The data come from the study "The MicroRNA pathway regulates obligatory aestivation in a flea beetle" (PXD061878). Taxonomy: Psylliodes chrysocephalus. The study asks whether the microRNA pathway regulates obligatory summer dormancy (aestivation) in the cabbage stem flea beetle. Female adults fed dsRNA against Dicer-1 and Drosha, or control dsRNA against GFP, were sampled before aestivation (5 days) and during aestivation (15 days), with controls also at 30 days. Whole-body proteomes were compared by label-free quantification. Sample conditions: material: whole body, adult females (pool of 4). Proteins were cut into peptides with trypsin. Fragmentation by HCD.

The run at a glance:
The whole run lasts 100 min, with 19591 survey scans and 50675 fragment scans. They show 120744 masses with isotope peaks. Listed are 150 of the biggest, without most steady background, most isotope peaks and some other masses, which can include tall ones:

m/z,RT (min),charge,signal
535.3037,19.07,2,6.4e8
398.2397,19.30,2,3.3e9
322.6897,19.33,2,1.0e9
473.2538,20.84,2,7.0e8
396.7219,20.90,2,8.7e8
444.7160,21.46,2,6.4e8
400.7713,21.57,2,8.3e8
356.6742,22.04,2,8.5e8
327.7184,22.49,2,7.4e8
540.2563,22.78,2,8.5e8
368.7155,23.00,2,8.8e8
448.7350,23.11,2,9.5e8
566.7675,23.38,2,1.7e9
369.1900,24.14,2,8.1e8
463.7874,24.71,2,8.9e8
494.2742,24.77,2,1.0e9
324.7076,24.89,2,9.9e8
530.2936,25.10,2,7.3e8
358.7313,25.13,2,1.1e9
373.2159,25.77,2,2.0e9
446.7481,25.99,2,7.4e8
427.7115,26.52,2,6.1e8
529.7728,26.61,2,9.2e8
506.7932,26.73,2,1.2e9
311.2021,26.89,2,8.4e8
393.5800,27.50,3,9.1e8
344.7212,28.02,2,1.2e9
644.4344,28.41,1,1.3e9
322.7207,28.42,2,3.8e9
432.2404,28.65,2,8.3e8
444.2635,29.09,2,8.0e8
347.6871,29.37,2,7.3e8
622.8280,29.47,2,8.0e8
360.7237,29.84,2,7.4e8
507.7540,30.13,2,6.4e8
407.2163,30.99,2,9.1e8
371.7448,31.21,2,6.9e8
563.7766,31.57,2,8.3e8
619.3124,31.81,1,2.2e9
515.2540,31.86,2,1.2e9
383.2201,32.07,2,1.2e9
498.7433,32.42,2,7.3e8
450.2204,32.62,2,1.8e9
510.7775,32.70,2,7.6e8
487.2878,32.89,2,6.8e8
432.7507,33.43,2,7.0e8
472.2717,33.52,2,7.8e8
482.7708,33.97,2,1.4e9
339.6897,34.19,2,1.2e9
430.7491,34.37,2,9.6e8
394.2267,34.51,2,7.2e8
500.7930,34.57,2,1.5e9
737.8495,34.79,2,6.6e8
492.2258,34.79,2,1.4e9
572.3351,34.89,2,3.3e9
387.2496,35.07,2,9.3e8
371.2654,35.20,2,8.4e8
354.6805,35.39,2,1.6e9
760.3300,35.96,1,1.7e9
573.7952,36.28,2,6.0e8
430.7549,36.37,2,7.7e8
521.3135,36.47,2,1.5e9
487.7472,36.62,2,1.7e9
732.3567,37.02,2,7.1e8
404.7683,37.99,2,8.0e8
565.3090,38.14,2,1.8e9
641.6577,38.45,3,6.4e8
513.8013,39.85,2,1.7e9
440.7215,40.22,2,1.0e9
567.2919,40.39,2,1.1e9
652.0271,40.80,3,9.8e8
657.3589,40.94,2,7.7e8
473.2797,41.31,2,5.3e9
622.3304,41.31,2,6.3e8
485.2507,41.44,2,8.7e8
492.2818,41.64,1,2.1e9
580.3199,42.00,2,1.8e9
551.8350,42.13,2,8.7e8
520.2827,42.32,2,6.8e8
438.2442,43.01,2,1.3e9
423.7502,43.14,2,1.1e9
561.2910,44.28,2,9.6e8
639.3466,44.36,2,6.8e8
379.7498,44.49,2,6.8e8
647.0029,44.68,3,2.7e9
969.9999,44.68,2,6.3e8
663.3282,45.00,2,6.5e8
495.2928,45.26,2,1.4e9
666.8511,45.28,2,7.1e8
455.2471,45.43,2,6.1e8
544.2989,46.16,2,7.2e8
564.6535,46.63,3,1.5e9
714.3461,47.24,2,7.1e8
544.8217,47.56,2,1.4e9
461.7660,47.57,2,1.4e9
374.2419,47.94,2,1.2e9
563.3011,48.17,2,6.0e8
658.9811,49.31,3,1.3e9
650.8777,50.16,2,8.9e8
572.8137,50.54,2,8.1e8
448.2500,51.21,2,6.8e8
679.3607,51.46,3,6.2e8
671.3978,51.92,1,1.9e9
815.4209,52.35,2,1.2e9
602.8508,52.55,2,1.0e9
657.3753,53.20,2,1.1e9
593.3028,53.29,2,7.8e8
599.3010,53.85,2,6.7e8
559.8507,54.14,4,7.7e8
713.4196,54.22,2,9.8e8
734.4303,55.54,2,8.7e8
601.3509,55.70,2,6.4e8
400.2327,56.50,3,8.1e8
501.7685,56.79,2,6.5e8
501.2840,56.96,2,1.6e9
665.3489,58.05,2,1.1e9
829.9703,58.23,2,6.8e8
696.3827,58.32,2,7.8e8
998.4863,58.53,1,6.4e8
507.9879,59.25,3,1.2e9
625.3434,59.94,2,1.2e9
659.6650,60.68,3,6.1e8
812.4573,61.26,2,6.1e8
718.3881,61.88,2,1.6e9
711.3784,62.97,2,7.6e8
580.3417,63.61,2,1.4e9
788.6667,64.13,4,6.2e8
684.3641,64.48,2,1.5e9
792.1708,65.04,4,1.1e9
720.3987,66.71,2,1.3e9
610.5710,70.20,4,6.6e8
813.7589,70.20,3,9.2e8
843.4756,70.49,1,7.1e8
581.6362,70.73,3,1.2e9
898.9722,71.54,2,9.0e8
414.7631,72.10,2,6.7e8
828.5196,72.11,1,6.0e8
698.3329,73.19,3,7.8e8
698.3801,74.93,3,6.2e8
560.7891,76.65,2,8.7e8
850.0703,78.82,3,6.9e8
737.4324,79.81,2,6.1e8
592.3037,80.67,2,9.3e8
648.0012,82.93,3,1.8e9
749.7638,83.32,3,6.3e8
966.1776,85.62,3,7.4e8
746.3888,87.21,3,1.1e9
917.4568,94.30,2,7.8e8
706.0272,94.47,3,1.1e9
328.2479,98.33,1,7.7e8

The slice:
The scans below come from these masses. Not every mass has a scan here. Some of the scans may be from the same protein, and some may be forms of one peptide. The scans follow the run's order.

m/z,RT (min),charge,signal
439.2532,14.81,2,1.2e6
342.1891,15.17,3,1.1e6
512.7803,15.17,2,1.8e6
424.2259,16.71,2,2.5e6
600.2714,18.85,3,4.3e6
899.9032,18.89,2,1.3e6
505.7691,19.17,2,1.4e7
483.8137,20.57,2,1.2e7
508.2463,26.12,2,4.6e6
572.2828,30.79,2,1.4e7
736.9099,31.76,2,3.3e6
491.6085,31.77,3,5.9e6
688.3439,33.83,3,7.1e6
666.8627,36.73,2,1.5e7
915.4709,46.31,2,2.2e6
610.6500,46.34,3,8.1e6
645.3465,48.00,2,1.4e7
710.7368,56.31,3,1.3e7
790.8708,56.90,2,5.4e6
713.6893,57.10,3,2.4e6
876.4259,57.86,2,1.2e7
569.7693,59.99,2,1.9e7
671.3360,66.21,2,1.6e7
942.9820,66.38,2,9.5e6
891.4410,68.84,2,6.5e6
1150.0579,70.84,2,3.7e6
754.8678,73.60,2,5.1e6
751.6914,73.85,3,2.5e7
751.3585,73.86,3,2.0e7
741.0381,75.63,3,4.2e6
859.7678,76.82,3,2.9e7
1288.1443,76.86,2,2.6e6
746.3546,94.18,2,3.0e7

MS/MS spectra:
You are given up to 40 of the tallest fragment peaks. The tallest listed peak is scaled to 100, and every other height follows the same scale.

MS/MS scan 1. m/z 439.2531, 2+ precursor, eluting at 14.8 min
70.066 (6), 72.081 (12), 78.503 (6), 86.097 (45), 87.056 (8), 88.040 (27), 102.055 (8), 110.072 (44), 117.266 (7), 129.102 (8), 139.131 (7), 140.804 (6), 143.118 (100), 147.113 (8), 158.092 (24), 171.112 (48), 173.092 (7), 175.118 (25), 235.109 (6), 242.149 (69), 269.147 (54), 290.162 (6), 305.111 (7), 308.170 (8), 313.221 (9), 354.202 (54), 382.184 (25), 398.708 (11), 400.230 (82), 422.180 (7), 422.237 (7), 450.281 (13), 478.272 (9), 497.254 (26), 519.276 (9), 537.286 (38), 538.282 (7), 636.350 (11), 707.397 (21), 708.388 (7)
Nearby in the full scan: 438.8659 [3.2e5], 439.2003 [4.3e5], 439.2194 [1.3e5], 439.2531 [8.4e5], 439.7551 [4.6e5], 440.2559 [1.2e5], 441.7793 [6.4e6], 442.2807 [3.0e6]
Sequence: GIAVHPQR
How sure: 0.99
Fragment ions: 70.066 immonium P; 72.081 immonium V; 86.097 immonium L/I; 110.072 immonium H; 143.118 a2; 158.092 y1-NH3; 171.112 b2; 175.118 y1; 242.149 b3; 269.147 y4++; 308.170 int AVH; 354.202 y6++; 400.230 y3; 450.281 a5; 478.272 b5; 519.276 y4-H2O; 537.286 y4; 636.350 y5; 707.397 y6

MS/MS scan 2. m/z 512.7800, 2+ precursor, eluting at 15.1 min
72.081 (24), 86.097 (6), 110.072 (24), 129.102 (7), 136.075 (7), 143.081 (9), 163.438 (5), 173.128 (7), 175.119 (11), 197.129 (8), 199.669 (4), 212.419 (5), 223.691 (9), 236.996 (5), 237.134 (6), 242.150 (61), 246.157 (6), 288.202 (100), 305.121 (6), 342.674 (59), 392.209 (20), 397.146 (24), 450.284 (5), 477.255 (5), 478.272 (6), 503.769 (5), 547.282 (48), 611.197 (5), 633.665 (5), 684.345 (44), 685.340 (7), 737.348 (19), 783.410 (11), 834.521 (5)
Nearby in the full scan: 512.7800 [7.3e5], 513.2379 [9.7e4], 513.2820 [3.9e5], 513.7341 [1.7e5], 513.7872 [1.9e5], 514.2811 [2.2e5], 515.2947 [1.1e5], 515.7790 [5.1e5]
Sequence: AAVVHGSDLR
How sure: 0.99
Fragment ions: 72.081 immonium V; 86.097 immonium L/I; 110.072 immonium H; 143.081 b2; 175.119 y1; 237.134 int VH; 242.150 b3; 288.202 y2; 342.674 y6++; 392.209 y7++; 397.146 int HGSD; 450.284 a5; 477.255 y9++; 478.272 b5; 503.769 precursor-H2O++; 547.282 y5; 684.345 y6; 737.348 b8; 783.410 y7

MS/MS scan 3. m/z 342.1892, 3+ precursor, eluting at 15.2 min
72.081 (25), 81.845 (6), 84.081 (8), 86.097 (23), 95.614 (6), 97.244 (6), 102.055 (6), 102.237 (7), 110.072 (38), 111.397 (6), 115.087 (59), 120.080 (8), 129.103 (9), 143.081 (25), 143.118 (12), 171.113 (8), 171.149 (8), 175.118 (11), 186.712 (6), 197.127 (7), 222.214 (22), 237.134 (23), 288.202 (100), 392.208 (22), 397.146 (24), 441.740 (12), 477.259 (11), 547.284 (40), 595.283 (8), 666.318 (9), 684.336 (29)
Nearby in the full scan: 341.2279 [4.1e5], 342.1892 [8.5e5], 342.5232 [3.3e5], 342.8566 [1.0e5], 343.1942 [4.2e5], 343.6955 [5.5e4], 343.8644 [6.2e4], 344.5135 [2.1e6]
The same neutral mass as scan 2, in a different charge state and at about the same time. The peaks in common include that scan's b2, y1, y2, y5, y6, y7++ and y9++.
Sequence: AAVVHGSDLR
How sure: 0.99
Fragment ions: 72.081 immonium V; 86.097 immonium L/I; 110.072 immonium H; 115.087 a2; 143.081 b2; 143.118 int AV-CO; 171.113 int AV; 175.118 y1; 237.134 int VH; 288.202 y2; 392.208 y7++; 397.146 int HGSD; 441.740 y8++; 477.259 y9++; 547.284 y5; 684.336 y6

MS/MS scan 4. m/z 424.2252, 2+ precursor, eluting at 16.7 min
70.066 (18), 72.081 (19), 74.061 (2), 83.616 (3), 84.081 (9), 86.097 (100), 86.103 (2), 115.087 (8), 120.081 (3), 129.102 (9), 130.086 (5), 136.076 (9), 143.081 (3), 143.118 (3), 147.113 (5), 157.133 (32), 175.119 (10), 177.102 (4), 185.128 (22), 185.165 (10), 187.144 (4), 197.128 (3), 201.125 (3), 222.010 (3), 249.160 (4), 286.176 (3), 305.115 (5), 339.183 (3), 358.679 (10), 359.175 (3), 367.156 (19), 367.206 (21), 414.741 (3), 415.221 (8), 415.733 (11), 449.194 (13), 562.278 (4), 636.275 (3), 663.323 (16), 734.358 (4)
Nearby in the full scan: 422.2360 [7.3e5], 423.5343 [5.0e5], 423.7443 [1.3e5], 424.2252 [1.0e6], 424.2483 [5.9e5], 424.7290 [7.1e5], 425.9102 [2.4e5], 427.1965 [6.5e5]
Sequence: IATLC[+57.0215]NR
How sure: 0.99
Fragment ions: 74.061 immonium T; 86.097 immonium L/I; 157.133 a2; 175.119 y1; 185.128 b2; 286.176 b3; 358.679 y6-H2O++; 359.175 y6-NH3++; 415.221 precursor-H2O++; 449.194 y3; 562.278 y4; 663.323 y5; 734.358 y6

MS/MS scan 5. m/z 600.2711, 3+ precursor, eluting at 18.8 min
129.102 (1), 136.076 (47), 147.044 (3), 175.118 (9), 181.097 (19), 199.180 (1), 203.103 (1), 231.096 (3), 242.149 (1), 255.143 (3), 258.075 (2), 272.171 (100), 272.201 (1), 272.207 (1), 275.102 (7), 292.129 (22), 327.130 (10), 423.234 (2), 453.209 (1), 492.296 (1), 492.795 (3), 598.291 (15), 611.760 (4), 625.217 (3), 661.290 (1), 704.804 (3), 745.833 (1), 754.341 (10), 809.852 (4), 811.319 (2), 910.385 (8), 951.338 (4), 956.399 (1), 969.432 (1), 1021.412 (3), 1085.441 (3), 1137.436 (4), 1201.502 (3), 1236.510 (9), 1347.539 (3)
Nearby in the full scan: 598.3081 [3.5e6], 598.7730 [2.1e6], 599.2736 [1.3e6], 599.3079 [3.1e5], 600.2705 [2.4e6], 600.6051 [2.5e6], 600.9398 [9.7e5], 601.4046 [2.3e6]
Sequence: YQVSVHENEDPNDPR
How sure: 0.99
Fragment ions: 136.076 immonium Y; 175.118 y1; 255.143 y2-NH3; 272.171 y2; 275.102 b2-NH3; 292.129 b2; 327.130 int DPN; 423.234 int VSVH; 453.209 int SVHE; 598.291 y5; 611.760 y10++; 661.290 y11++; 704.804 y12++; 745.833 y13-NH3++; 754.341 y13++; 809.852 y14-NH3++; 956.399 y8; 1085.441 y9; 1201.502 b10

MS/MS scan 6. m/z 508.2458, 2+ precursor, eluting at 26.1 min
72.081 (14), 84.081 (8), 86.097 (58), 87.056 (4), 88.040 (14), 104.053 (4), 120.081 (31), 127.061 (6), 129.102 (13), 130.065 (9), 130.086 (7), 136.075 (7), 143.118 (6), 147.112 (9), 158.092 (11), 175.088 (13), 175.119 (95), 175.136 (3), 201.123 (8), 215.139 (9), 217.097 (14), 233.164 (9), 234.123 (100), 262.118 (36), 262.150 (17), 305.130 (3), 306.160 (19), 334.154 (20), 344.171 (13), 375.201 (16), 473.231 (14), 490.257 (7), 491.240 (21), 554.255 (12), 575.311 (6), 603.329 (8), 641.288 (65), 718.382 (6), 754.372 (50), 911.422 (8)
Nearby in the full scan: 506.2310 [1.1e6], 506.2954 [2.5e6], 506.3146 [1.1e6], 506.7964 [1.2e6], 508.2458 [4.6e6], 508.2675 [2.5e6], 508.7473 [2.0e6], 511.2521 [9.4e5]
Sequence: NFISYESR
How sure: 0.99
Fragment ions: 86.097 immonium L/I; 87.056 a1; 120.081 immonium F; 136.075 immonium Y; 158.092 y1-NH3; 175.119 y1; 201.123 int IS; 234.123 a2; 262.118 b2; 262.150 y2; 375.201 b3; 554.255 y4; 641.288 y5; 754.372 y6

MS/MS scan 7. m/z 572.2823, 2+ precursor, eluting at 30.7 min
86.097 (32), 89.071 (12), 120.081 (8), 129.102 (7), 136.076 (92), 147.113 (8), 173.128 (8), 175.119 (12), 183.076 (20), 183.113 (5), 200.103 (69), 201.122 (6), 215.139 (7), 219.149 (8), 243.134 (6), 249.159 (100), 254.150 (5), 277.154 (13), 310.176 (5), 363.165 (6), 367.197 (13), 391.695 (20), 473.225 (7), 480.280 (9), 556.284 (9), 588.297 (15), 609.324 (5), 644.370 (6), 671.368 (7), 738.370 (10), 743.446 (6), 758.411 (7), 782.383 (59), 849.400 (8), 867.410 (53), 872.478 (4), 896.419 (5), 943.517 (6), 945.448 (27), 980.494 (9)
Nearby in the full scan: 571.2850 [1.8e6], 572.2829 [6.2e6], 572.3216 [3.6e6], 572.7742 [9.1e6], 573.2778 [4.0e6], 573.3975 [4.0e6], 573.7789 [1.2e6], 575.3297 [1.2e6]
Sequence: YIEEELGYK
How sure: 0.99
Fragment ions: 86.097 immonium L/I; 129.102 y1-H2O; 136.076 immonium Y; 147.113 y1; 215.139 int IE-CO; 243.134 int IE; 249.159 a2; 277.154 b2; 310.176 y2; 367.197 y3; 480.280 y4; 609.324 y5; 738.370 y6; 849.400 y7-H2O; 867.410 y7; 980.494 y8

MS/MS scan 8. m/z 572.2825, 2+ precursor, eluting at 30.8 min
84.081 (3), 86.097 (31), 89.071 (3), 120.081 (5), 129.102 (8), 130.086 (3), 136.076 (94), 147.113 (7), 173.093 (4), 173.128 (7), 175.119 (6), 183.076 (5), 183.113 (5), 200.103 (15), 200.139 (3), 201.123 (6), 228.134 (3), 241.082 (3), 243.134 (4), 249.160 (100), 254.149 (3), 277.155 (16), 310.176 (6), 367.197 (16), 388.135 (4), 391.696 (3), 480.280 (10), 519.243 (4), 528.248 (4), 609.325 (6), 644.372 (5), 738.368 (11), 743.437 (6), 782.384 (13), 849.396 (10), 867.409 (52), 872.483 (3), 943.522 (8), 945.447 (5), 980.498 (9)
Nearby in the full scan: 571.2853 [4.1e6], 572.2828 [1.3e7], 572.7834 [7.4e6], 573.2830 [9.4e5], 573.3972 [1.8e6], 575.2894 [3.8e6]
Same precursor as scan 7 and at about the same time. Shared peaks include scan 7's y1, y2, y3, y4, y5, y6, y7 and y8.
Sequence: YIEEELGYK
How sure: 0.99
Fragment ions: 84.081 immonium K-NH3; 86.097 immonium L/I; 129.102 y1-H2O; 130.086 y1-NH3; 136.076 immonium Y; 147.113 y1; 243.134 int IE; 249.160 a2; 277.155 b2; 310.176 y2; 367.197 y3; 388.135 int EEE; 480.280 y4; 609.325 y5; 738.368 y6; 849.396 y7-H2O; 867.409 y7; 980.498 y8
Probably co-isolated: VTAEVELQVR, 2+, precursor 572.32. Ions: 175.119 y1; 201.123 b2; 644.372 y5; 743.437 y6; 872.483 y7; 943.522 y8

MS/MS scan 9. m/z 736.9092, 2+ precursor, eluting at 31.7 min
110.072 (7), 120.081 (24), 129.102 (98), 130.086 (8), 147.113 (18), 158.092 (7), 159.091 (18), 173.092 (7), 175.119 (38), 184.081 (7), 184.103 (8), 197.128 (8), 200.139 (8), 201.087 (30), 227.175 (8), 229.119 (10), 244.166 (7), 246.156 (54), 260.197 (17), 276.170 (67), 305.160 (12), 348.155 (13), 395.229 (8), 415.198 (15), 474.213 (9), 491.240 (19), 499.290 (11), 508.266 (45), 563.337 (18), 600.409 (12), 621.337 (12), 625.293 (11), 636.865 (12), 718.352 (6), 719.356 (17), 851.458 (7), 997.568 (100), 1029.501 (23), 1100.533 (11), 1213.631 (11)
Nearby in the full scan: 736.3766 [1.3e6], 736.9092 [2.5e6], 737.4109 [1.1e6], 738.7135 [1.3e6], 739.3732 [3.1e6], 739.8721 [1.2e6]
Sequence: AEFKPGQDGVAILK
How sure: 0.99
Fragment ions: 120.081 immonium F; 129.102 y1-H2O; 130.086 y1-NH3; 147.113 y1; 173.092 a2; 201.087 b2; 260.197 y2; 348.155 b3; 499.290 y10++; 563.337 y11++; 600.409 y6; 636.865 y12++; 997.568 y10; 1029.501 b10; 1100.533 b11; 1213.631 b12

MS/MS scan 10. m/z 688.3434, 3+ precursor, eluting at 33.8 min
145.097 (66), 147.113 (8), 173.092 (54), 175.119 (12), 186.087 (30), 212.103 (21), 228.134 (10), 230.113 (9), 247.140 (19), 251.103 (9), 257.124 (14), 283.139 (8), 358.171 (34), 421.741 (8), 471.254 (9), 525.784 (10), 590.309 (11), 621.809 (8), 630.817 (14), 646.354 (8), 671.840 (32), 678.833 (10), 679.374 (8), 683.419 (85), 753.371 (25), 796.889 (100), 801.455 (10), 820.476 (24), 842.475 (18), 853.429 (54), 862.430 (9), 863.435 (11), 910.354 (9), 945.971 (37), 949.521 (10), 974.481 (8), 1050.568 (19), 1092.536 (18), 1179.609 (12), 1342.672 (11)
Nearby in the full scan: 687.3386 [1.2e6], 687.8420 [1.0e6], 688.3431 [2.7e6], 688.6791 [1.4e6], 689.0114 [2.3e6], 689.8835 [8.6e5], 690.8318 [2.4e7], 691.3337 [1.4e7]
Sequence: TAGQISYYETEHPGLIQR
How sure: 0.99
Fragment ions: 145.097 a2; 173.092 b2; 175.119 y1; 186.087 int GQ; 212.103 b3-H2O; 230.113 b3; 251.103 int SY; 257.124 int AGQ; 358.171 b4; 471.254 b5; 525.784 y9++; 590.309 y10++; 671.840 y11++; 683.419 y6; 753.371 y12++; 796.889 y13++; 820.476 y7; 853.429 y14++; 945.971 y16++; 949.521 y8; 1050.568 y9; 1179.609 y10; 1342.672 y11

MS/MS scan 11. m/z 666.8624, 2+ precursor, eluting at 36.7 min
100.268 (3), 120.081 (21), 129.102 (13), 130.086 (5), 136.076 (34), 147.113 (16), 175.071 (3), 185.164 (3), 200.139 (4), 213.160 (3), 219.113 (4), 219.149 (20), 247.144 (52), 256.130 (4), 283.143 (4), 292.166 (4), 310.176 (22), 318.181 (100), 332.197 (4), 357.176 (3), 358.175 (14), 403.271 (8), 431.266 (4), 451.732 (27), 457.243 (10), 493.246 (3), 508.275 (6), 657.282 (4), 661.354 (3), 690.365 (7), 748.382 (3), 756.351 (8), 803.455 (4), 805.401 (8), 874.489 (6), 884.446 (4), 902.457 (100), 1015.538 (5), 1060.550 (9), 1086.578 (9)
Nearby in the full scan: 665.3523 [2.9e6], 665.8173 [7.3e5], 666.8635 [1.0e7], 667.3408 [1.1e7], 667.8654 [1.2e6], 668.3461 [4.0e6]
Sequence: VFALPGSGTEQVK
How sure: 0.99
Fragment ions: 120.081 immonium F; 129.102 y1-H2O; 130.086 y1-NH3; 147.113 y1; 219.113 int FA; 219.149 a2; 247.144 b2; 318.181 b3; 332.197 int FAL; 357.176 int EQV; 403.271 a4; 431.266 b4; 451.732 y9++; 508.275 y10++; 661.354 y6; 748.382 y7; 805.401 y8; 884.446 y9-H2O; 902.457 y9; 1015.538 y10; 1086.578 y11
Probably co-isolated: SSVGEAIAETELK, 2+, precursor 667.35. Ions: 175.071 b2; 690.365 y6; 803.455 y7; 874.489 y8; 1060.550 y10

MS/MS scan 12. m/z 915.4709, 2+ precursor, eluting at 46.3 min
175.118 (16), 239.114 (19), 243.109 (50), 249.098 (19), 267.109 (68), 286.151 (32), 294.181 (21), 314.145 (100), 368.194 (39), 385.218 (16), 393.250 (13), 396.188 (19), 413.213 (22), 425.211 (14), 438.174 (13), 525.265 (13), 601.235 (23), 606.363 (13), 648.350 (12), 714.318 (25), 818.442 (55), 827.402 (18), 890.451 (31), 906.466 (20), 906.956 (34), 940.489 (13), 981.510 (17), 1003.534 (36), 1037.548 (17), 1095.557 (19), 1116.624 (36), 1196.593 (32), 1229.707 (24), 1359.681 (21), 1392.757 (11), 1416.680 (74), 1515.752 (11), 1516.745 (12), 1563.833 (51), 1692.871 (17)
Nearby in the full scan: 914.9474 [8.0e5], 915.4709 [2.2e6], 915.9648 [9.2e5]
Sequence: HEGNYLLLNQGMATLR
How sure: 0.99
Fragment ions: 175.118 y1; 239.114 a2; 243.109 int NQ; 249.098 b2-H2O; 267.109 b2; 413.213 int LNQG; 438.174 b4; 601.235 b5; 648.350 y6; 714.318 b6; 827.402 b7; 890.451 y8; 906.466 precursor-H2O++; 906.956 precursor-NH3++; 940.489 b8; 1003.534 y9; 1116.624 y10; 1229.707 y11; 1392.757 y12; 1563.833 y14; 1692.871 y15

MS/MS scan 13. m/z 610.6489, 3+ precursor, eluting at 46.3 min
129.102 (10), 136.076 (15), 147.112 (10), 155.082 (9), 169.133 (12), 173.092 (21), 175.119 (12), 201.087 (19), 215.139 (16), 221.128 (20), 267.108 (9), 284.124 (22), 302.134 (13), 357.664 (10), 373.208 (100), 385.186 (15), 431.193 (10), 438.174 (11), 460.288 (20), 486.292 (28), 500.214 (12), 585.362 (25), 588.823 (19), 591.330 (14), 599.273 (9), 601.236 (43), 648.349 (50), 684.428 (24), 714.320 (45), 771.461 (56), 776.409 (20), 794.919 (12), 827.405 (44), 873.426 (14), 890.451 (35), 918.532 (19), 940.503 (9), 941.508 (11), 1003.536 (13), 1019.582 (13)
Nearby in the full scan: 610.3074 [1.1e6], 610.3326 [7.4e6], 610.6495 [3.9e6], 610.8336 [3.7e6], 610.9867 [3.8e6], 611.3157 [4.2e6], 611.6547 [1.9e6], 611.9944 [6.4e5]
Same neutral mass as scan 12, in a different charge state and at about the same time. The peaks in common include that scan's b4, b5, b6, b7, y1, y6, y8 and y9.
Sequence: HEGNYLLLNQGMATLR
How sure: 0.99
Fragment ions: 136.076 immonium Y; 155.082 int AT-H2O; 173.092 int AT; 175.119 y1; 215.139 int TL; 267.108 b2; 357.664 b6++; 438.174 b4; 460.288 y4; 591.330 y5; 601.236 b5; 648.349 y6; 714.320 b6; 776.409 y7; 827.405 b7; 873.426 y8-NH3; 890.451 y8; 1003.536 y9
Probably co-isolated: EATFSVVLPEK, 2+, precursor 610.33. Ions: 147.112 y1; 201.087 b2; 302.134 b3; 373.208 y3; 486.292 y4; 585.362 y5; 684.428 y6; 771.461 y7; 918.532 y8; 1019.582 y9

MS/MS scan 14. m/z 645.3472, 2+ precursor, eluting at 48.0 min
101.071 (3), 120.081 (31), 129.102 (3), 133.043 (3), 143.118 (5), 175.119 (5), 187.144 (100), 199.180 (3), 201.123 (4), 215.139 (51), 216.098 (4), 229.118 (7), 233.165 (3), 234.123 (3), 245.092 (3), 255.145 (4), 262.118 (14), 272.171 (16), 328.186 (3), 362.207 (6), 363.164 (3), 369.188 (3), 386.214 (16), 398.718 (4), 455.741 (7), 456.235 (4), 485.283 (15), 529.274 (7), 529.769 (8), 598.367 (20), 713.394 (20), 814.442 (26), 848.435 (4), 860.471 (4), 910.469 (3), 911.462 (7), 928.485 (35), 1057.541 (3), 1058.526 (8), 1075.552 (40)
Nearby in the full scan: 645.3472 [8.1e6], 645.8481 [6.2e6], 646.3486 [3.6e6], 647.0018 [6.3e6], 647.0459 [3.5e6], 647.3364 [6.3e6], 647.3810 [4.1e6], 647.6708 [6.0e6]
Sequence: TLFNTDLVNPR
How sure: 0.99
Fragment ions: 120.081 immonium F; 175.119 y1; 187.144 a2; 201.123 int DL-CO; 215.139 b2; 216.098 int NT; 229.118 int DL; 234.123 int FN-CO; 255.145 y2-NH3; 262.118 int FN; 272.171 y2; 328.186 int DLV; 362.207 b3; 363.164 int FNT; 369.188 y3-NH3; 386.214 y3; 398.718 y7-H2O++; 455.741 y8-H2O++; 456.235 y8-NH3++; 485.283 y4; 529.274 y9-H2O++; 529.769 y9-NH3++; 598.367 y5; 713.394 y6; 814.442 y7; 910.469 y8-H2O; 911.462 y8-NH3; 928.485 y8; 1057.541 y9-H2O; 1058.526 y9-NH3; 1075.552 y9

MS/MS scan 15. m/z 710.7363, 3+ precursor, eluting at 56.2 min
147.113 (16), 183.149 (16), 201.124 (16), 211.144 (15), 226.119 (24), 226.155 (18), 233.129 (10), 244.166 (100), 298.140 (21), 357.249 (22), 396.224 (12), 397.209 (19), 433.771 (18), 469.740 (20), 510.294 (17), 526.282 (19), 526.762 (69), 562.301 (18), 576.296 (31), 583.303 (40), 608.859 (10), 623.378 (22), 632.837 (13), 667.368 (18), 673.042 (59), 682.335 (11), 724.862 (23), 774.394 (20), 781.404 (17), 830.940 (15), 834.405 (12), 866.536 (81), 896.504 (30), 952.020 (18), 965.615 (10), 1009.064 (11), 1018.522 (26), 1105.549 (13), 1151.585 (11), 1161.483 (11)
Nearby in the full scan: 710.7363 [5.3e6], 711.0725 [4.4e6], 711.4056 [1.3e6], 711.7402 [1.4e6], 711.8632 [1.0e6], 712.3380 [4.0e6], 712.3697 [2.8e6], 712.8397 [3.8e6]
Sequence: IPQGLLYEHNVPEAVILPK
How sure: 0.99
Fragment ions: 147.113 y1; 183.149 a2; 211.144 b2; 226.119 int PQ; 226.155 y2-H2O; 244.166 y2; 298.140 int PEA; 357.249 y3; 396.224 b4; 397.209 int VPEA; 433.771 y8++; 510.294 int PEAVI; 526.282 b9++; 583.303 b10++; 608.859 y11++; 623.378 int PEAVIL; 632.837 b11++; 673.042 y18+++; 781.404 b14++; 830.940 b15++; 866.536 y8; 896.504 y16++; 952.020 y17-NH3++; 1009.064 y18++

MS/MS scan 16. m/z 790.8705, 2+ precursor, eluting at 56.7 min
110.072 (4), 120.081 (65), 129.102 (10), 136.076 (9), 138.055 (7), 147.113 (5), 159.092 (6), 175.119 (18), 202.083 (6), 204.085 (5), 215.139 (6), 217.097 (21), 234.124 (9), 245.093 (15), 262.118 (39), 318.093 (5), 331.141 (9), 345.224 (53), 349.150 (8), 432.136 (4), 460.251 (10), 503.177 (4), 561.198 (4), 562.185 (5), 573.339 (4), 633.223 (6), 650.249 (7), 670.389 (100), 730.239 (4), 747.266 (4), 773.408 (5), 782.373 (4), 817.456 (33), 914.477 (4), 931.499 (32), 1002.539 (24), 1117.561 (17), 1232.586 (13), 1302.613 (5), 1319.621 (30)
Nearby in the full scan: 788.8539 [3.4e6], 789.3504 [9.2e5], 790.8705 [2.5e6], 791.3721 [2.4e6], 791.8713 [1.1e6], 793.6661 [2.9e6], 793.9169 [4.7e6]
Sequence: FNSDDANFPLDGLR
How sure: 0.99
Fragment ions: 120.081 immonium F; 175.119 y1; 202.083 int NS; 234.124 a2; 245.093 b2-NH3; 262.118 b2; 318.093 int SDD; 331.141 b3-H2O; 345.224 y3; 349.150 b3; 432.136 int NSDD; 460.251 y4; 561.198 b5-H2O; 573.339 y5; 670.389 y6; 817.456 y7; 914.477 y8-NH3; 931.499 y8; 1002.539 y9; 1117.561 y10; 1232.586 y11; 1319.621 y12

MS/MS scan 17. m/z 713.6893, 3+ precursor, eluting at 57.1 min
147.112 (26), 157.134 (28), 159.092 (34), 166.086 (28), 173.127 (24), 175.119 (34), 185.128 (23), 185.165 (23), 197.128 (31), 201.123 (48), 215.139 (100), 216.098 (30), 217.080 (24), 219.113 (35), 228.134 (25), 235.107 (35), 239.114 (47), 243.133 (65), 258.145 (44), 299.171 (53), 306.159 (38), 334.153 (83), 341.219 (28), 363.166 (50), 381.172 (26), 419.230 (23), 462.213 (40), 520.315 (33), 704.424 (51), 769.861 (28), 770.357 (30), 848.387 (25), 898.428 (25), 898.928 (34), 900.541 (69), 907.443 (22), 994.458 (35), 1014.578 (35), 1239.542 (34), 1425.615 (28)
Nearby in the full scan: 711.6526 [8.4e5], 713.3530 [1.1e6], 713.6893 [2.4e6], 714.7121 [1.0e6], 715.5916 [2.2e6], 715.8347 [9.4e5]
Sequence: ELVTGVIWNMSSC[+57.0215]EDLKR at M+2
How sure: 0.90
Fragment ions: 159.092 immonium W; 175.119 y1; 215.139 a2; 243.133 b2; 258.145 int VTG; 769.861 y12++; 770.357 y12++ 13C; 898.428 y15++; 898.928 y15++ 13C; 907.443 y7; 994.458 y8; 1239.542 y10; 1425.615 y11

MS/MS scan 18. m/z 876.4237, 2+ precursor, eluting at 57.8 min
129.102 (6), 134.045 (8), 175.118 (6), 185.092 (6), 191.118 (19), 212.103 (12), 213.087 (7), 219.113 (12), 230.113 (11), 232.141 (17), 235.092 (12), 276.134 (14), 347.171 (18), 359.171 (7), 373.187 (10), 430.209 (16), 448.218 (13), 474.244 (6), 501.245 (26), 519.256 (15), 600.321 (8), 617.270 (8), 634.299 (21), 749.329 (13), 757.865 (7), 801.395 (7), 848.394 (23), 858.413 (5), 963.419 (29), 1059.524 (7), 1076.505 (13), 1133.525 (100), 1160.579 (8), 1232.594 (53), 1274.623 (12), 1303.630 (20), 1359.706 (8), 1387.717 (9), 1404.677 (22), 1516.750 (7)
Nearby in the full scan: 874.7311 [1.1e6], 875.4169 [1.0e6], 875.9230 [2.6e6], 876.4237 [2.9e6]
Sequence: AFQTAVGLDVDC[+57.0215]LEGR at M+1
How sure: 0.99
Fragment ions: 175.118 y1; 191.118 a2; 212.103 int QT-H2O; 219.113 b2; 230.113 int QT; 232.141 y2; 276.134 int FQ; 347.171 b3; 430.209 b4-H2O; 448.218 b4; 501.245 b5-H2O; 519.256 b5; 617.270 y5-NH3; 634.299 y5; 749.329 y6; 757.865 y14-H2O++; 848.394 y7; 963.419 y8; 1076.505 y9; 1133.525 y10; 1232.594 y11; 1303.630 y12; 1404.677 y13

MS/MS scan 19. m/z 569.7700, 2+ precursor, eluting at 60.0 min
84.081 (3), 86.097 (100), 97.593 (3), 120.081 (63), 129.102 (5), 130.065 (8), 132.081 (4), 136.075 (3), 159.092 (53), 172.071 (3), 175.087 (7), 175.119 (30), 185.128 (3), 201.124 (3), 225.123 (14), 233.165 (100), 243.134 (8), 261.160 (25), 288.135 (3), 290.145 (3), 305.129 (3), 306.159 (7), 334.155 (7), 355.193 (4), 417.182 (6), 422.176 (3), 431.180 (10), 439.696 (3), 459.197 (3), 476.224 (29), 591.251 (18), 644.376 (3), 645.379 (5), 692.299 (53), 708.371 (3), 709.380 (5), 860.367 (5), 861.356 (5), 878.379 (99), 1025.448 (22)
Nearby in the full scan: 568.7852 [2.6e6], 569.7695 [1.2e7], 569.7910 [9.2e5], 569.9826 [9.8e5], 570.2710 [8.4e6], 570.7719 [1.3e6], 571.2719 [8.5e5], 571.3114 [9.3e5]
Sequence: IFWTDWDR
How sure: 0.99
Fragment ions: 86.097 immonium L/I; 120.081 immonium F; 159.092 immonium W; 175.119 y1; 233.165 a2; 261.160 b2; 288.135 int WT; 290.145 y2; 306.159 int FW-CO; 334.155 int FW; 431.180 y6-NH3++; 439.696 y6++; 459.197 y3-NH3; 476.224 y3; 591.251 y4; 692.299 y5; 860.367 y6-H2O; 861.356 y6-NH3; 878.379 y6; 1025.448 y7

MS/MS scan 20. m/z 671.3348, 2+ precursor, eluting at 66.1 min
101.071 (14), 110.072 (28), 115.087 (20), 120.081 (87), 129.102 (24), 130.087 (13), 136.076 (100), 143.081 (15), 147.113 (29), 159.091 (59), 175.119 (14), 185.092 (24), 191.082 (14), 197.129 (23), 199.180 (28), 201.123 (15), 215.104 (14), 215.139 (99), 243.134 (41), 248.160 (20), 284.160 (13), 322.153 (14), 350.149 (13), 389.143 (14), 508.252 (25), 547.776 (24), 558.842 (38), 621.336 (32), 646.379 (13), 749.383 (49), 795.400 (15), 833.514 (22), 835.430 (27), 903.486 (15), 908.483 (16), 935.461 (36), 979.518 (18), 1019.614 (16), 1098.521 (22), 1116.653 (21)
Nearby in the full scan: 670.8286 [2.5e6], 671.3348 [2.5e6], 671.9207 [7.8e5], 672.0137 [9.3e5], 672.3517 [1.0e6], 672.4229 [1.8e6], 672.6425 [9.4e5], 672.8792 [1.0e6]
Sequence: EIYWSDWITK at M+1
How sure: 0.99
Fragment ions: 129.102 y1-H2O; 130.087 y1-NH3; 136.076 immonium Y; 147.113 y1; 159.091 immonium W; 215.139 a2; 243.134 b2; 248.160 y2; 322.153 int YW-CO; 350.149 int YW; 389.143 int WSD; 749.383 y6; 935.461 y7; 1098.521 y8

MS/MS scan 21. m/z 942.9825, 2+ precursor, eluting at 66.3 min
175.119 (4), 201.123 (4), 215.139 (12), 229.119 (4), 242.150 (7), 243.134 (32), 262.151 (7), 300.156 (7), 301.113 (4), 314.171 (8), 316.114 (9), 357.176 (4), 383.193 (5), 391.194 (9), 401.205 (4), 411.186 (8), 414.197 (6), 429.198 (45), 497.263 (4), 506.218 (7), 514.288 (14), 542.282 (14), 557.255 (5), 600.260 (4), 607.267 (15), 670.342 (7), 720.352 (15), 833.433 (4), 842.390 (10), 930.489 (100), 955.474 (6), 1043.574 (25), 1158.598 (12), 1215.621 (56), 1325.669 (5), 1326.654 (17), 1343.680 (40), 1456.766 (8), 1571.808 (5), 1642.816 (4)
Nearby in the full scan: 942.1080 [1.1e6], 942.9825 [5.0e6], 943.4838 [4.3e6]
Sequence: LEADIQGDIPILTDESR
How sure: 0.99
Fragment ions: 175.119 y1; 201.123 int DI-CO; 215.139 a2; 229.119 int DI; 242.150 int IQ; 243.134 b2; 262.151 y2; 300.156 int ADI; 301.113 int QGD; 314.171 b3; 316.114 int EAD; 357.176 int DIQ; 383.193 int GDIP; 391.194 y3; 401.205 a4; 411.186 b4-H2O; 414.197 int DIQG; 429.198 b4; 506.218 y4; 514.288 a5; 542.282 b5; 607.267 y5; 670.342 b6; 720.352 y6; 833.433 y7; 842.390 b8; 930.489 y8; 955.474 b9; 1043.574 y9; 1158.598 y10; 1215.621 y11; 1325.669 y12-H2O; 1326.654 y12-NH3; 1343.680 y12; 1456.766 y13; 1642.816 y15

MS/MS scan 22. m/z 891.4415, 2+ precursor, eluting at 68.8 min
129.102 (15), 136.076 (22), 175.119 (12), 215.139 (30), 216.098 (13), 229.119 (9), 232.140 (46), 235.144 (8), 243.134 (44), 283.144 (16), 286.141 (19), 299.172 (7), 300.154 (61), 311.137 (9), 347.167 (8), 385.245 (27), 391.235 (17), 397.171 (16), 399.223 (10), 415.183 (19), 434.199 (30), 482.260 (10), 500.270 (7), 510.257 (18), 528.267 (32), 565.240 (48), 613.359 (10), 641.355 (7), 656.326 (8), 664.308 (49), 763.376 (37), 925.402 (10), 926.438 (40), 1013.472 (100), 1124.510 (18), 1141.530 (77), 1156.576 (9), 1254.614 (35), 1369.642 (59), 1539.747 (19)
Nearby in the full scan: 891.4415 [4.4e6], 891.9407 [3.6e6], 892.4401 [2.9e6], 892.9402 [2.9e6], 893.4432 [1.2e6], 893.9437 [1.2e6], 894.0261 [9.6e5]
Sequence: LEGLDLQSYVVMSDGR
How sure: 0.99
Fragment ions: 136.076 immonium Y; 175.119 y1; 215.139 a2; 216.098 int QS; 229.119 int LD; 232.140 y2; 243.134 b2; 286.141 int GLD; 300.154 b3; 347.167 y3; 399.223 int GLDL; 415.183 int EGLD; 434.199 y4; 500.270 a5; 510.257 b5-H2O; 528.267 b5; 565.240 y5; 613.359 a6; 641.355 b6; 664.308 y6; 763.376 y7; 926.438 y8; 1013.472 y9; 1124.510 y10-NH3; 1141.530 y10; 1254.614 y11; 1369.642 y12; 1539.747 y14

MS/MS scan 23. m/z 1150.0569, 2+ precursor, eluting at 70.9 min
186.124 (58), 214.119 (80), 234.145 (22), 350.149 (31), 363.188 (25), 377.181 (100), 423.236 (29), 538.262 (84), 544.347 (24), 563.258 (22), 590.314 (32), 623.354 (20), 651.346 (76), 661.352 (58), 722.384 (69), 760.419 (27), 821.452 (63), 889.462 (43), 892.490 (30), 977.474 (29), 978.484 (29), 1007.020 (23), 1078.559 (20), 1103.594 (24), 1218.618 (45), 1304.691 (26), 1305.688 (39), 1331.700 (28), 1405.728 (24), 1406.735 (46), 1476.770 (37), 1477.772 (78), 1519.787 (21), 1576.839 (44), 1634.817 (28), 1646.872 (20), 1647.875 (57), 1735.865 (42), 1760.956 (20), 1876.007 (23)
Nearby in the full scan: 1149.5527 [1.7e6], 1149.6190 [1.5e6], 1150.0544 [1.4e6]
Sequence: NVYWTDSTLDTIEVANIESK at M+1
How sure: 0.99
Fragment ions: 186.124 a2; 214.119 b2; 234.145 y2; 350.149 int YW; 363.188 y3; 377.181 b3; 563.258 b4; 590.314 y5; 661.352 y6; 760.419 y7; 889.462 y8; 1103.594 y10; 1218.618 y11; 1331.700 y12; 1519.787 y14; 1634.817 y15; 1735.865 y16

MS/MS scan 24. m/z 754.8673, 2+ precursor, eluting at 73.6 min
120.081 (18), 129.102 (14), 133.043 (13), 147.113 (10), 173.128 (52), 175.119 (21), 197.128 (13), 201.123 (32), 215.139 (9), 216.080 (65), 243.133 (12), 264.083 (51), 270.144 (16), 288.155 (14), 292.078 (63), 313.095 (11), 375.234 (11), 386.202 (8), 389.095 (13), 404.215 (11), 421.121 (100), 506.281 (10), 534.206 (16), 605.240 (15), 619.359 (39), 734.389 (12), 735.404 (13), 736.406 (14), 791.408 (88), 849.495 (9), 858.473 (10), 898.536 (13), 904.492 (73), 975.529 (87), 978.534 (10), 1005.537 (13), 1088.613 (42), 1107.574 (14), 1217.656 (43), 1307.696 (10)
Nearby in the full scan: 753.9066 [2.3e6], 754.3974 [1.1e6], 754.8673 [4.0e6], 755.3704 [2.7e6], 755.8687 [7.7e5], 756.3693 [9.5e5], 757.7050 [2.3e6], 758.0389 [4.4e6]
Sequence: C[+57.0215]MELALGDIMSIR
How sure: 0.99
Fragment ions: 133.043 a1; 173.128 int SI-CO; 175.119 y1; 201.123 int SI; 215.139 int EL-CO; 243.133 int EL; 264.083 a2; 292.078 b2; 375.234 y3; 421.121 b3; 506.281 y4; 534.206 b4; 605.240 b5; 619.359 y5; 734.389 y6; 791.408 y7; 904.492 y8; 975.529 y9; 1088.613 y10; 1217.656 y11

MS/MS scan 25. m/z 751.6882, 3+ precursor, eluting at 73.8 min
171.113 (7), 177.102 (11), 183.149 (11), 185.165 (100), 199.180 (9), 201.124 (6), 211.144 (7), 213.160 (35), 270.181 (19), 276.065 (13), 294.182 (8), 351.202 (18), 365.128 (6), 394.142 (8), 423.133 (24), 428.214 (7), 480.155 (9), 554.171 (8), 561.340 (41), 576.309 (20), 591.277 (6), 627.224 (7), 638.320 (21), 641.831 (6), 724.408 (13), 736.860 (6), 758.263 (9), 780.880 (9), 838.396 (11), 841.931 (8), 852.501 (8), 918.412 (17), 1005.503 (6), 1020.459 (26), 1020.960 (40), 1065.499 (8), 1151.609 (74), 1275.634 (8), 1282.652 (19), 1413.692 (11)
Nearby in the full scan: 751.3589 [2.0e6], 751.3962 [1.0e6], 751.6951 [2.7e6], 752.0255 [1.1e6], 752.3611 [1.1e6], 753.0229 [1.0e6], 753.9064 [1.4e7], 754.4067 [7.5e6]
Sequence: VLGFC[+57.0215]DFMMPSDKYPIGFK at M+1
How sure: 0.99
Fragment ions: 171.113 int LG; 183.149 int PI-CO; 185.165 a2; 211.144 int PI; 213.160 b2; 270.181 b3; 276.065 int C[+57.0215]D; 294.182 y2; 351.202 y3; 365.128 int GFC[+57.0215]; 394.142 int DFM; 423.133 int FC[+57.0215]D; 428.214 int PSDK; 480.155 int GFC[+57.0215]D; 554.171 int C[+57.0215]DFM; 561.340 y5; 576.309 y10++; 591.277 int PSDKY; 641.831 y11++; 724.408 y6; 780.880 y13++; 838.396 y14++; 852.501 y7; 918.412 y15++; 1020.459 y17++; 1020.960 y17++ 13C; 1151.609 y10; 1282.652 y11; 1413.692 y12

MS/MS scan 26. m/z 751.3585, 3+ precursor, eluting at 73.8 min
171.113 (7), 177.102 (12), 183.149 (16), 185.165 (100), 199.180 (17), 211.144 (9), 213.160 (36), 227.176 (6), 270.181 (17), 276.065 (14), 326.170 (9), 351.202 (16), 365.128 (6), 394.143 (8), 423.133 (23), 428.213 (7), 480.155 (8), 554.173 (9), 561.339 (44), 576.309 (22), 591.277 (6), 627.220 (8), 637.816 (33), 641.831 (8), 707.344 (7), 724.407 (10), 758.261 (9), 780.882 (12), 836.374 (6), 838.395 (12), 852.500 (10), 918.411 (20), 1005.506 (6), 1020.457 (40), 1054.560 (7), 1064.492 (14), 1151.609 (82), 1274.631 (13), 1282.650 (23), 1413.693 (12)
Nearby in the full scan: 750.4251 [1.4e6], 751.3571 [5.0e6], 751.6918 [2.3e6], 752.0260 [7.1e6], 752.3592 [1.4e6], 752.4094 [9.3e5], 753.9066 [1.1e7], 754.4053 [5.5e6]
Sequence: VLGFC[+57.0215]DFMMPSDKYPIGFK
How sure: 0.99
Fragment ions: 171.113 int LG; 183.149 int PI-CO; 185.165 a2; 211.144 int PI; 213.160 b2; 270.181 b3; 276.065 int C[+57.0215]D; 351.202 y3; 365.128 int GFC[+57.0215]; 394.143 int DFM; 423.133 int FC[+57.0215]D; 428.213 int PSDK; 480.155 int GFC[+57.0215]D; 554.173 int C[+57.0215]DFM; 561.339 y5; 576.309 y10++; 591.277 int PSDKY; 641.831 y11++; 707.344 y12++; 724.407 y6; 780.882 y13++; 838.395 y14++; 852.500 y7; 918.411 y15++; 1020.457 y17++; 1054.560 y9; 1151.609 y10; 1282.650 y11; 1413.693 y12

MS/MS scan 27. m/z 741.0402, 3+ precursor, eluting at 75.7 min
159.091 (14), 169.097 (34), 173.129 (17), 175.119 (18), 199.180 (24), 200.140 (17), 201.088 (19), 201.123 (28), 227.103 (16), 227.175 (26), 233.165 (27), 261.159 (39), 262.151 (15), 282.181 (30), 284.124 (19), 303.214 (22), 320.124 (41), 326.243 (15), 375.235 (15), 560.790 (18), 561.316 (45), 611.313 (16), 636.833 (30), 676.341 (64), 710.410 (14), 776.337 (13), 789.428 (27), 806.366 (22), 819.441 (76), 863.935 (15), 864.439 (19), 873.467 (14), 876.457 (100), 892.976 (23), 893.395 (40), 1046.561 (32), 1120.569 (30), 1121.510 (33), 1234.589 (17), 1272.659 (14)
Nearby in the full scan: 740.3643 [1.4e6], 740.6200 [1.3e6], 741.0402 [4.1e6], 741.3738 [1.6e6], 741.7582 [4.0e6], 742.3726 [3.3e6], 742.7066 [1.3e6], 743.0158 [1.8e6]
Sequence: GDFVTQGVGSPEGISIDWISR at M+1
How sure: 0.99
Fragment ions: 159.091 immonium W; 175.119 y1; 262.151 y2; 284.124 int PEG; 320.124 b3; 375.235 y3; 561.316 y4; 636.833 y11++; 676.341 y5; 789.428 y6; 876.457 y7; 1046.561 y9; 1272.659 y11

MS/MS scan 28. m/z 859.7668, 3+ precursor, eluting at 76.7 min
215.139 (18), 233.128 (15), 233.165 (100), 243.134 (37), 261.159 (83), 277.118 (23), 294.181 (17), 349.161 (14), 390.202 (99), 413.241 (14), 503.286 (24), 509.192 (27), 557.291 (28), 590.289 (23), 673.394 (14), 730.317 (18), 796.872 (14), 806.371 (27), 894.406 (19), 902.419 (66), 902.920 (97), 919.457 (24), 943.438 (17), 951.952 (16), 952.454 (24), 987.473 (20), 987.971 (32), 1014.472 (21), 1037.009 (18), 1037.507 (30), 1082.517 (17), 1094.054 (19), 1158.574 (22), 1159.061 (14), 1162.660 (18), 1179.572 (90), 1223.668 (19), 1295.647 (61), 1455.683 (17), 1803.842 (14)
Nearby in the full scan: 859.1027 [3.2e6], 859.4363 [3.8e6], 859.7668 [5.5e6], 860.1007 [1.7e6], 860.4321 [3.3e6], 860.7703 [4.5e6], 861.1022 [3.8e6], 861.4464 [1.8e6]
Sequence: LFELVAVPNHC[+57.0215]PALANVC[+57.0215]EFFK at M+2
How sure: 0.99
Fragment ions: 215.139 int EL-CO; 233.165 a2; 243.134 int EL; 261.159 b2; 277.118 int FE; 294.181 y2; 349.161 int PNH; 390.202 b3; 413.241 int ELVA; 503.286 b4; 509.192 int PNHC[+57.0215]; 673.394 b6; 730.317 y5; 796.872 y13++; 902.419 y15++; 902.920 y15++ 13C; 943.438 y7; 951.952 y16++; 952.454 y16++ 13C; 987.473 y17++; 987.971 y17++ 13C; 1014.472 y8; 1037.009 y18++; 1037.507 y18++ 13C; 1295.647 y11; 1455.683 y12; 1803.842 y15

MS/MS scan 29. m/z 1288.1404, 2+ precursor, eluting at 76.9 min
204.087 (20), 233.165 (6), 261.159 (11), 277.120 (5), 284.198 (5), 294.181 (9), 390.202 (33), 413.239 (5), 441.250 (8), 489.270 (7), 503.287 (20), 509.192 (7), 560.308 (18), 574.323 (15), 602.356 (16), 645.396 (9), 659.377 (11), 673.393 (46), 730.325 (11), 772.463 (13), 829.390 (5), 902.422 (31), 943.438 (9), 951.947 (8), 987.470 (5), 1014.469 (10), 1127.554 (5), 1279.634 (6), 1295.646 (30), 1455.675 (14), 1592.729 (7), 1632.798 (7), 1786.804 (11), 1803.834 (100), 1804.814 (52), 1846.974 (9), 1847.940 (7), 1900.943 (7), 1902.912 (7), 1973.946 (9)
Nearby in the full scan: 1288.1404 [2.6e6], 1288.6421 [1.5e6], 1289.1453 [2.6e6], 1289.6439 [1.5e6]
Sequence: LFELVAVPNHC[+57.0215]PALANVC[+57.0215]EFFK
How sure: 0.99
Fragment ions: 233.165 a2; 261.159 b2; 277.120 int FE; 284.198 int LVA; 294.181 y2; 390.202 b3; 413.239 int ELVA; 441.250 y3; 489.270 int FELV; 503.287 b4; 509.192 int PNHC[+57.0215]; 602.356 b5; 645.396 a6; 673.393 b6; 730.325 y5; 772.463 b7; 829.390 y6; 902.422 y15++; 943.438 y7; 951.947 y16++; 987.470 y17++; 1014.469 y8; 1127.554 y9; 1279.634 precursor-NH3++; 1295.646 y11; 1455.675 y12; 1592.729 y13; 1786.804 y15-NH3; 1803.834 y15; 1902.912 y16; 1973.946 y17

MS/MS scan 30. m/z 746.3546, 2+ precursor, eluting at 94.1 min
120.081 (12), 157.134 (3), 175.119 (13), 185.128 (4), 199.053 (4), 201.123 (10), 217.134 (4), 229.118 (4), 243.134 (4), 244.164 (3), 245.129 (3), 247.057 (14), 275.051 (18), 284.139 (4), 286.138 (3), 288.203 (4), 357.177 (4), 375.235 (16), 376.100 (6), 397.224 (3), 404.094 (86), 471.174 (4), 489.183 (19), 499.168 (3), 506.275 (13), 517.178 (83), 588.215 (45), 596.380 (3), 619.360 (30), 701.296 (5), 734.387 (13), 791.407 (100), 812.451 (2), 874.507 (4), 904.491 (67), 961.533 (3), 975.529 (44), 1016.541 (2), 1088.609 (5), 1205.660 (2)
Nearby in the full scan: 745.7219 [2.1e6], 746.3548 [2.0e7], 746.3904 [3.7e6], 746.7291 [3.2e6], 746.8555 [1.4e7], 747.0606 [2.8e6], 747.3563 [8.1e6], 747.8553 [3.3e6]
Compared with scan 24, this peptide measures about 17.03 Da lighter. Recurring here: scan 24's y3, y4, y5, y6, y7, y8, y9 and y10. Moved by the same mass: that scan's b2 to 275.051, b3 to 404.094, b4 to 517.178, b5 to 588.215.
Sequence: C[+39.9949]MELALGDIMSIR
How sure: 0.75
Fragment ions: 157.134 int LA-CO; 175.119 y1; 185.128 int LA; 201.123 int SI; 229.118 int DI; 243.134 int EL; 247.057 a2; 275.051 b2; 286.138 int LGD; 288.203 y2; 357.177 int ALGD; 375.235 y3; 376.100 a3; 404.094 b3; 489.183 a4; 499.168 b4-H2O; 506.275 y4; 517.178 b4; 588.215 b5; 619.360 y5; 701.296 b6; 734.387 y6; 791.407 y7; 904.491 y8; 975.529 y9; 1088.609 y10

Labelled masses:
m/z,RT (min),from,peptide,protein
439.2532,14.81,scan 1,GIAVHPQR,Nidogen (A0A9P0GBN4)
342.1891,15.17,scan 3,AAVVHGSDLR,Sodium/potassium-transporting ATPase subunit alpha (A0A9P0GD64)
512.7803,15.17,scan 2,AAVVHGSDLR,Sodium/potassium-transporting ATPase subunit alpha (A0A9P0GD64)
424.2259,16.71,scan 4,IATLC[+57.0215]NR,Sodium/potassium-transporting ATPase subunit alpha (A0A9P0GD64)
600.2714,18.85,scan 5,YQVSVHENEDPNDPR,Sodium/potassium-transporting ATPase subunit alpha (A0A9P0GD64)
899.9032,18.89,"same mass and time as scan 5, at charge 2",YQVSVHENEDPNDPR,Sodium/potassium-transporting ATPase subunit alpha (A0A9P0GD64)
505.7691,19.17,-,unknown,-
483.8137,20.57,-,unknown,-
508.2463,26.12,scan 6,NFISYESR,Nidogen (A0A9P0GBN4)
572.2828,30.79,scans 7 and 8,YIEEELGYK,Nidogen (A0A9P0GBN4)
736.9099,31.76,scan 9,AEFKPGQDGVAILK,Sodium/potassium-transporting ATPase subunit alpha (A0A9P0GD64)
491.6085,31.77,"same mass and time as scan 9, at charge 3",AEFKPGQDGVAILK,Sodium/potassium-transporting ATPase subunit alpha (A0A9P0GD64)
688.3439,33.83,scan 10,TAGQISYYETEHPGLIQR,Nidogen (A0A9P0GBN4)
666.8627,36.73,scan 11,VFALPGSGTEQVK,Nidogen (A0A9P0GBN4)
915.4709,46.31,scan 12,HEGNYLLLNQGMATLR,Nidogen (A0A9P0GBN4)
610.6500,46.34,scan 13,HEGNYLLLNQGMATLR,Nidogen (A0A9P0GBN4)
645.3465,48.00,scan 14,TLFNTDLVNPR,Nidogen (A0A9P0GBN4)
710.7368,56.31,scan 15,IPQGLLYEHNVPEAVILPK,Nidogen (A0A9P0GBN4)
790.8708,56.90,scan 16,FNSDDANFPLDGLR,Sodium/potassium-transporting ATPase subunit alpha (A0A9P0GD64)
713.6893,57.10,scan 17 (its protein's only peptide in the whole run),ELVTGVIWNMSSC[+57.0215]EDLKR at M+2,Catenin delta-2 (A0A9P0CPS3) (rests on one peptide)
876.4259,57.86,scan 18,AFQTAVGLDVDC[+57.0215]LEGR at M+1,Nidogen (A0A9P0GBN4)
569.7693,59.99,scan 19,IFWTDWDR,Nidogen (A0A9P0GBN4)
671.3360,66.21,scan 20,EIYWSDWITK at M+1,Nidogen (A0A9P0GBN4)
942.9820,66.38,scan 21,LEADIQGDIPILTDESR,Nidogen (A0A9P0GBN4)
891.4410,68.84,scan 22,LEGLDLQSYVVMSDGR,Nidogen (A0A9P0GBN4)
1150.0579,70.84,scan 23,NVYWTDSTLDTIEVANIESK at M+1,Nidogen (A0A9P0GBN4)
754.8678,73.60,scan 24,C[+57.0215]MELALGDIMSIR,Sodium/potassium-transporting ATPase subunit alpha (A0A9P0GD64)
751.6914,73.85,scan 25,VLGFC[+57.0215]DFMMPSDKYPIGFK at M+1,Sodium/potassium-transporting ATPase subunit alpha (A0A9P0GD64)
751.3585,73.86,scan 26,VLGFC[+57.0215]DFMMPSDKYPIGFK,Sodium/potassium-transporting ATPase subunit alpha (A0A9P0GD64)
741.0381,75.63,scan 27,GDFVTQGVGSPEGISIDWISR at M+1,Nidogen (A0A9P0GBN4)
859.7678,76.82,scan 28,LFELVAVPNHC[+57.0215]PALANVC[+57.0215]EFFK at M+2,Nidogen (A0A9P0GBN4)
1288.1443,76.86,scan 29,LFELVAVPNHC[+57.0215]PALANVC[+57.0215]EFFK,Nidogen (A0A9P0GBN4)
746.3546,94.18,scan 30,C[+39.9949]MELALGDIMSIR (uncertain),"Sodium/potassium-transporting ATPase subunit alpha (A0A9P0GD64), if the peptide is right"

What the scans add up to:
- Scans 1, 6, 7, 8, 10, 11, 12, 13, 14, 15, 18, 19, 20, 21, 22, 23, 27, 28 and 29: 16 peptides of Nidogen (PSYICH_LOCUS5710, A0A9P0GBN4). These scans cover residues 23-41, 106-123, 214-226, 324-339, 419-435, 504-511, 959-967, 1029-1044, 1062-1077, 1099-1139, 1143-1161, 1164-1171, 1249-1258 and 1285-1306 of its 1342 residues.
- Scans 2, 3, 4, 5, 9, 16, 24, 25 and 26: 7 peptides of Sodium/potassium-transporting ATPase subunit alpha (PSYICH_LOCUS10938, A0A9P0GD64). These scans cover residues 444-464, 479-491, 508-522, 572-604 and 682-691 of its 1043 residues. Scan 30 may belong here too.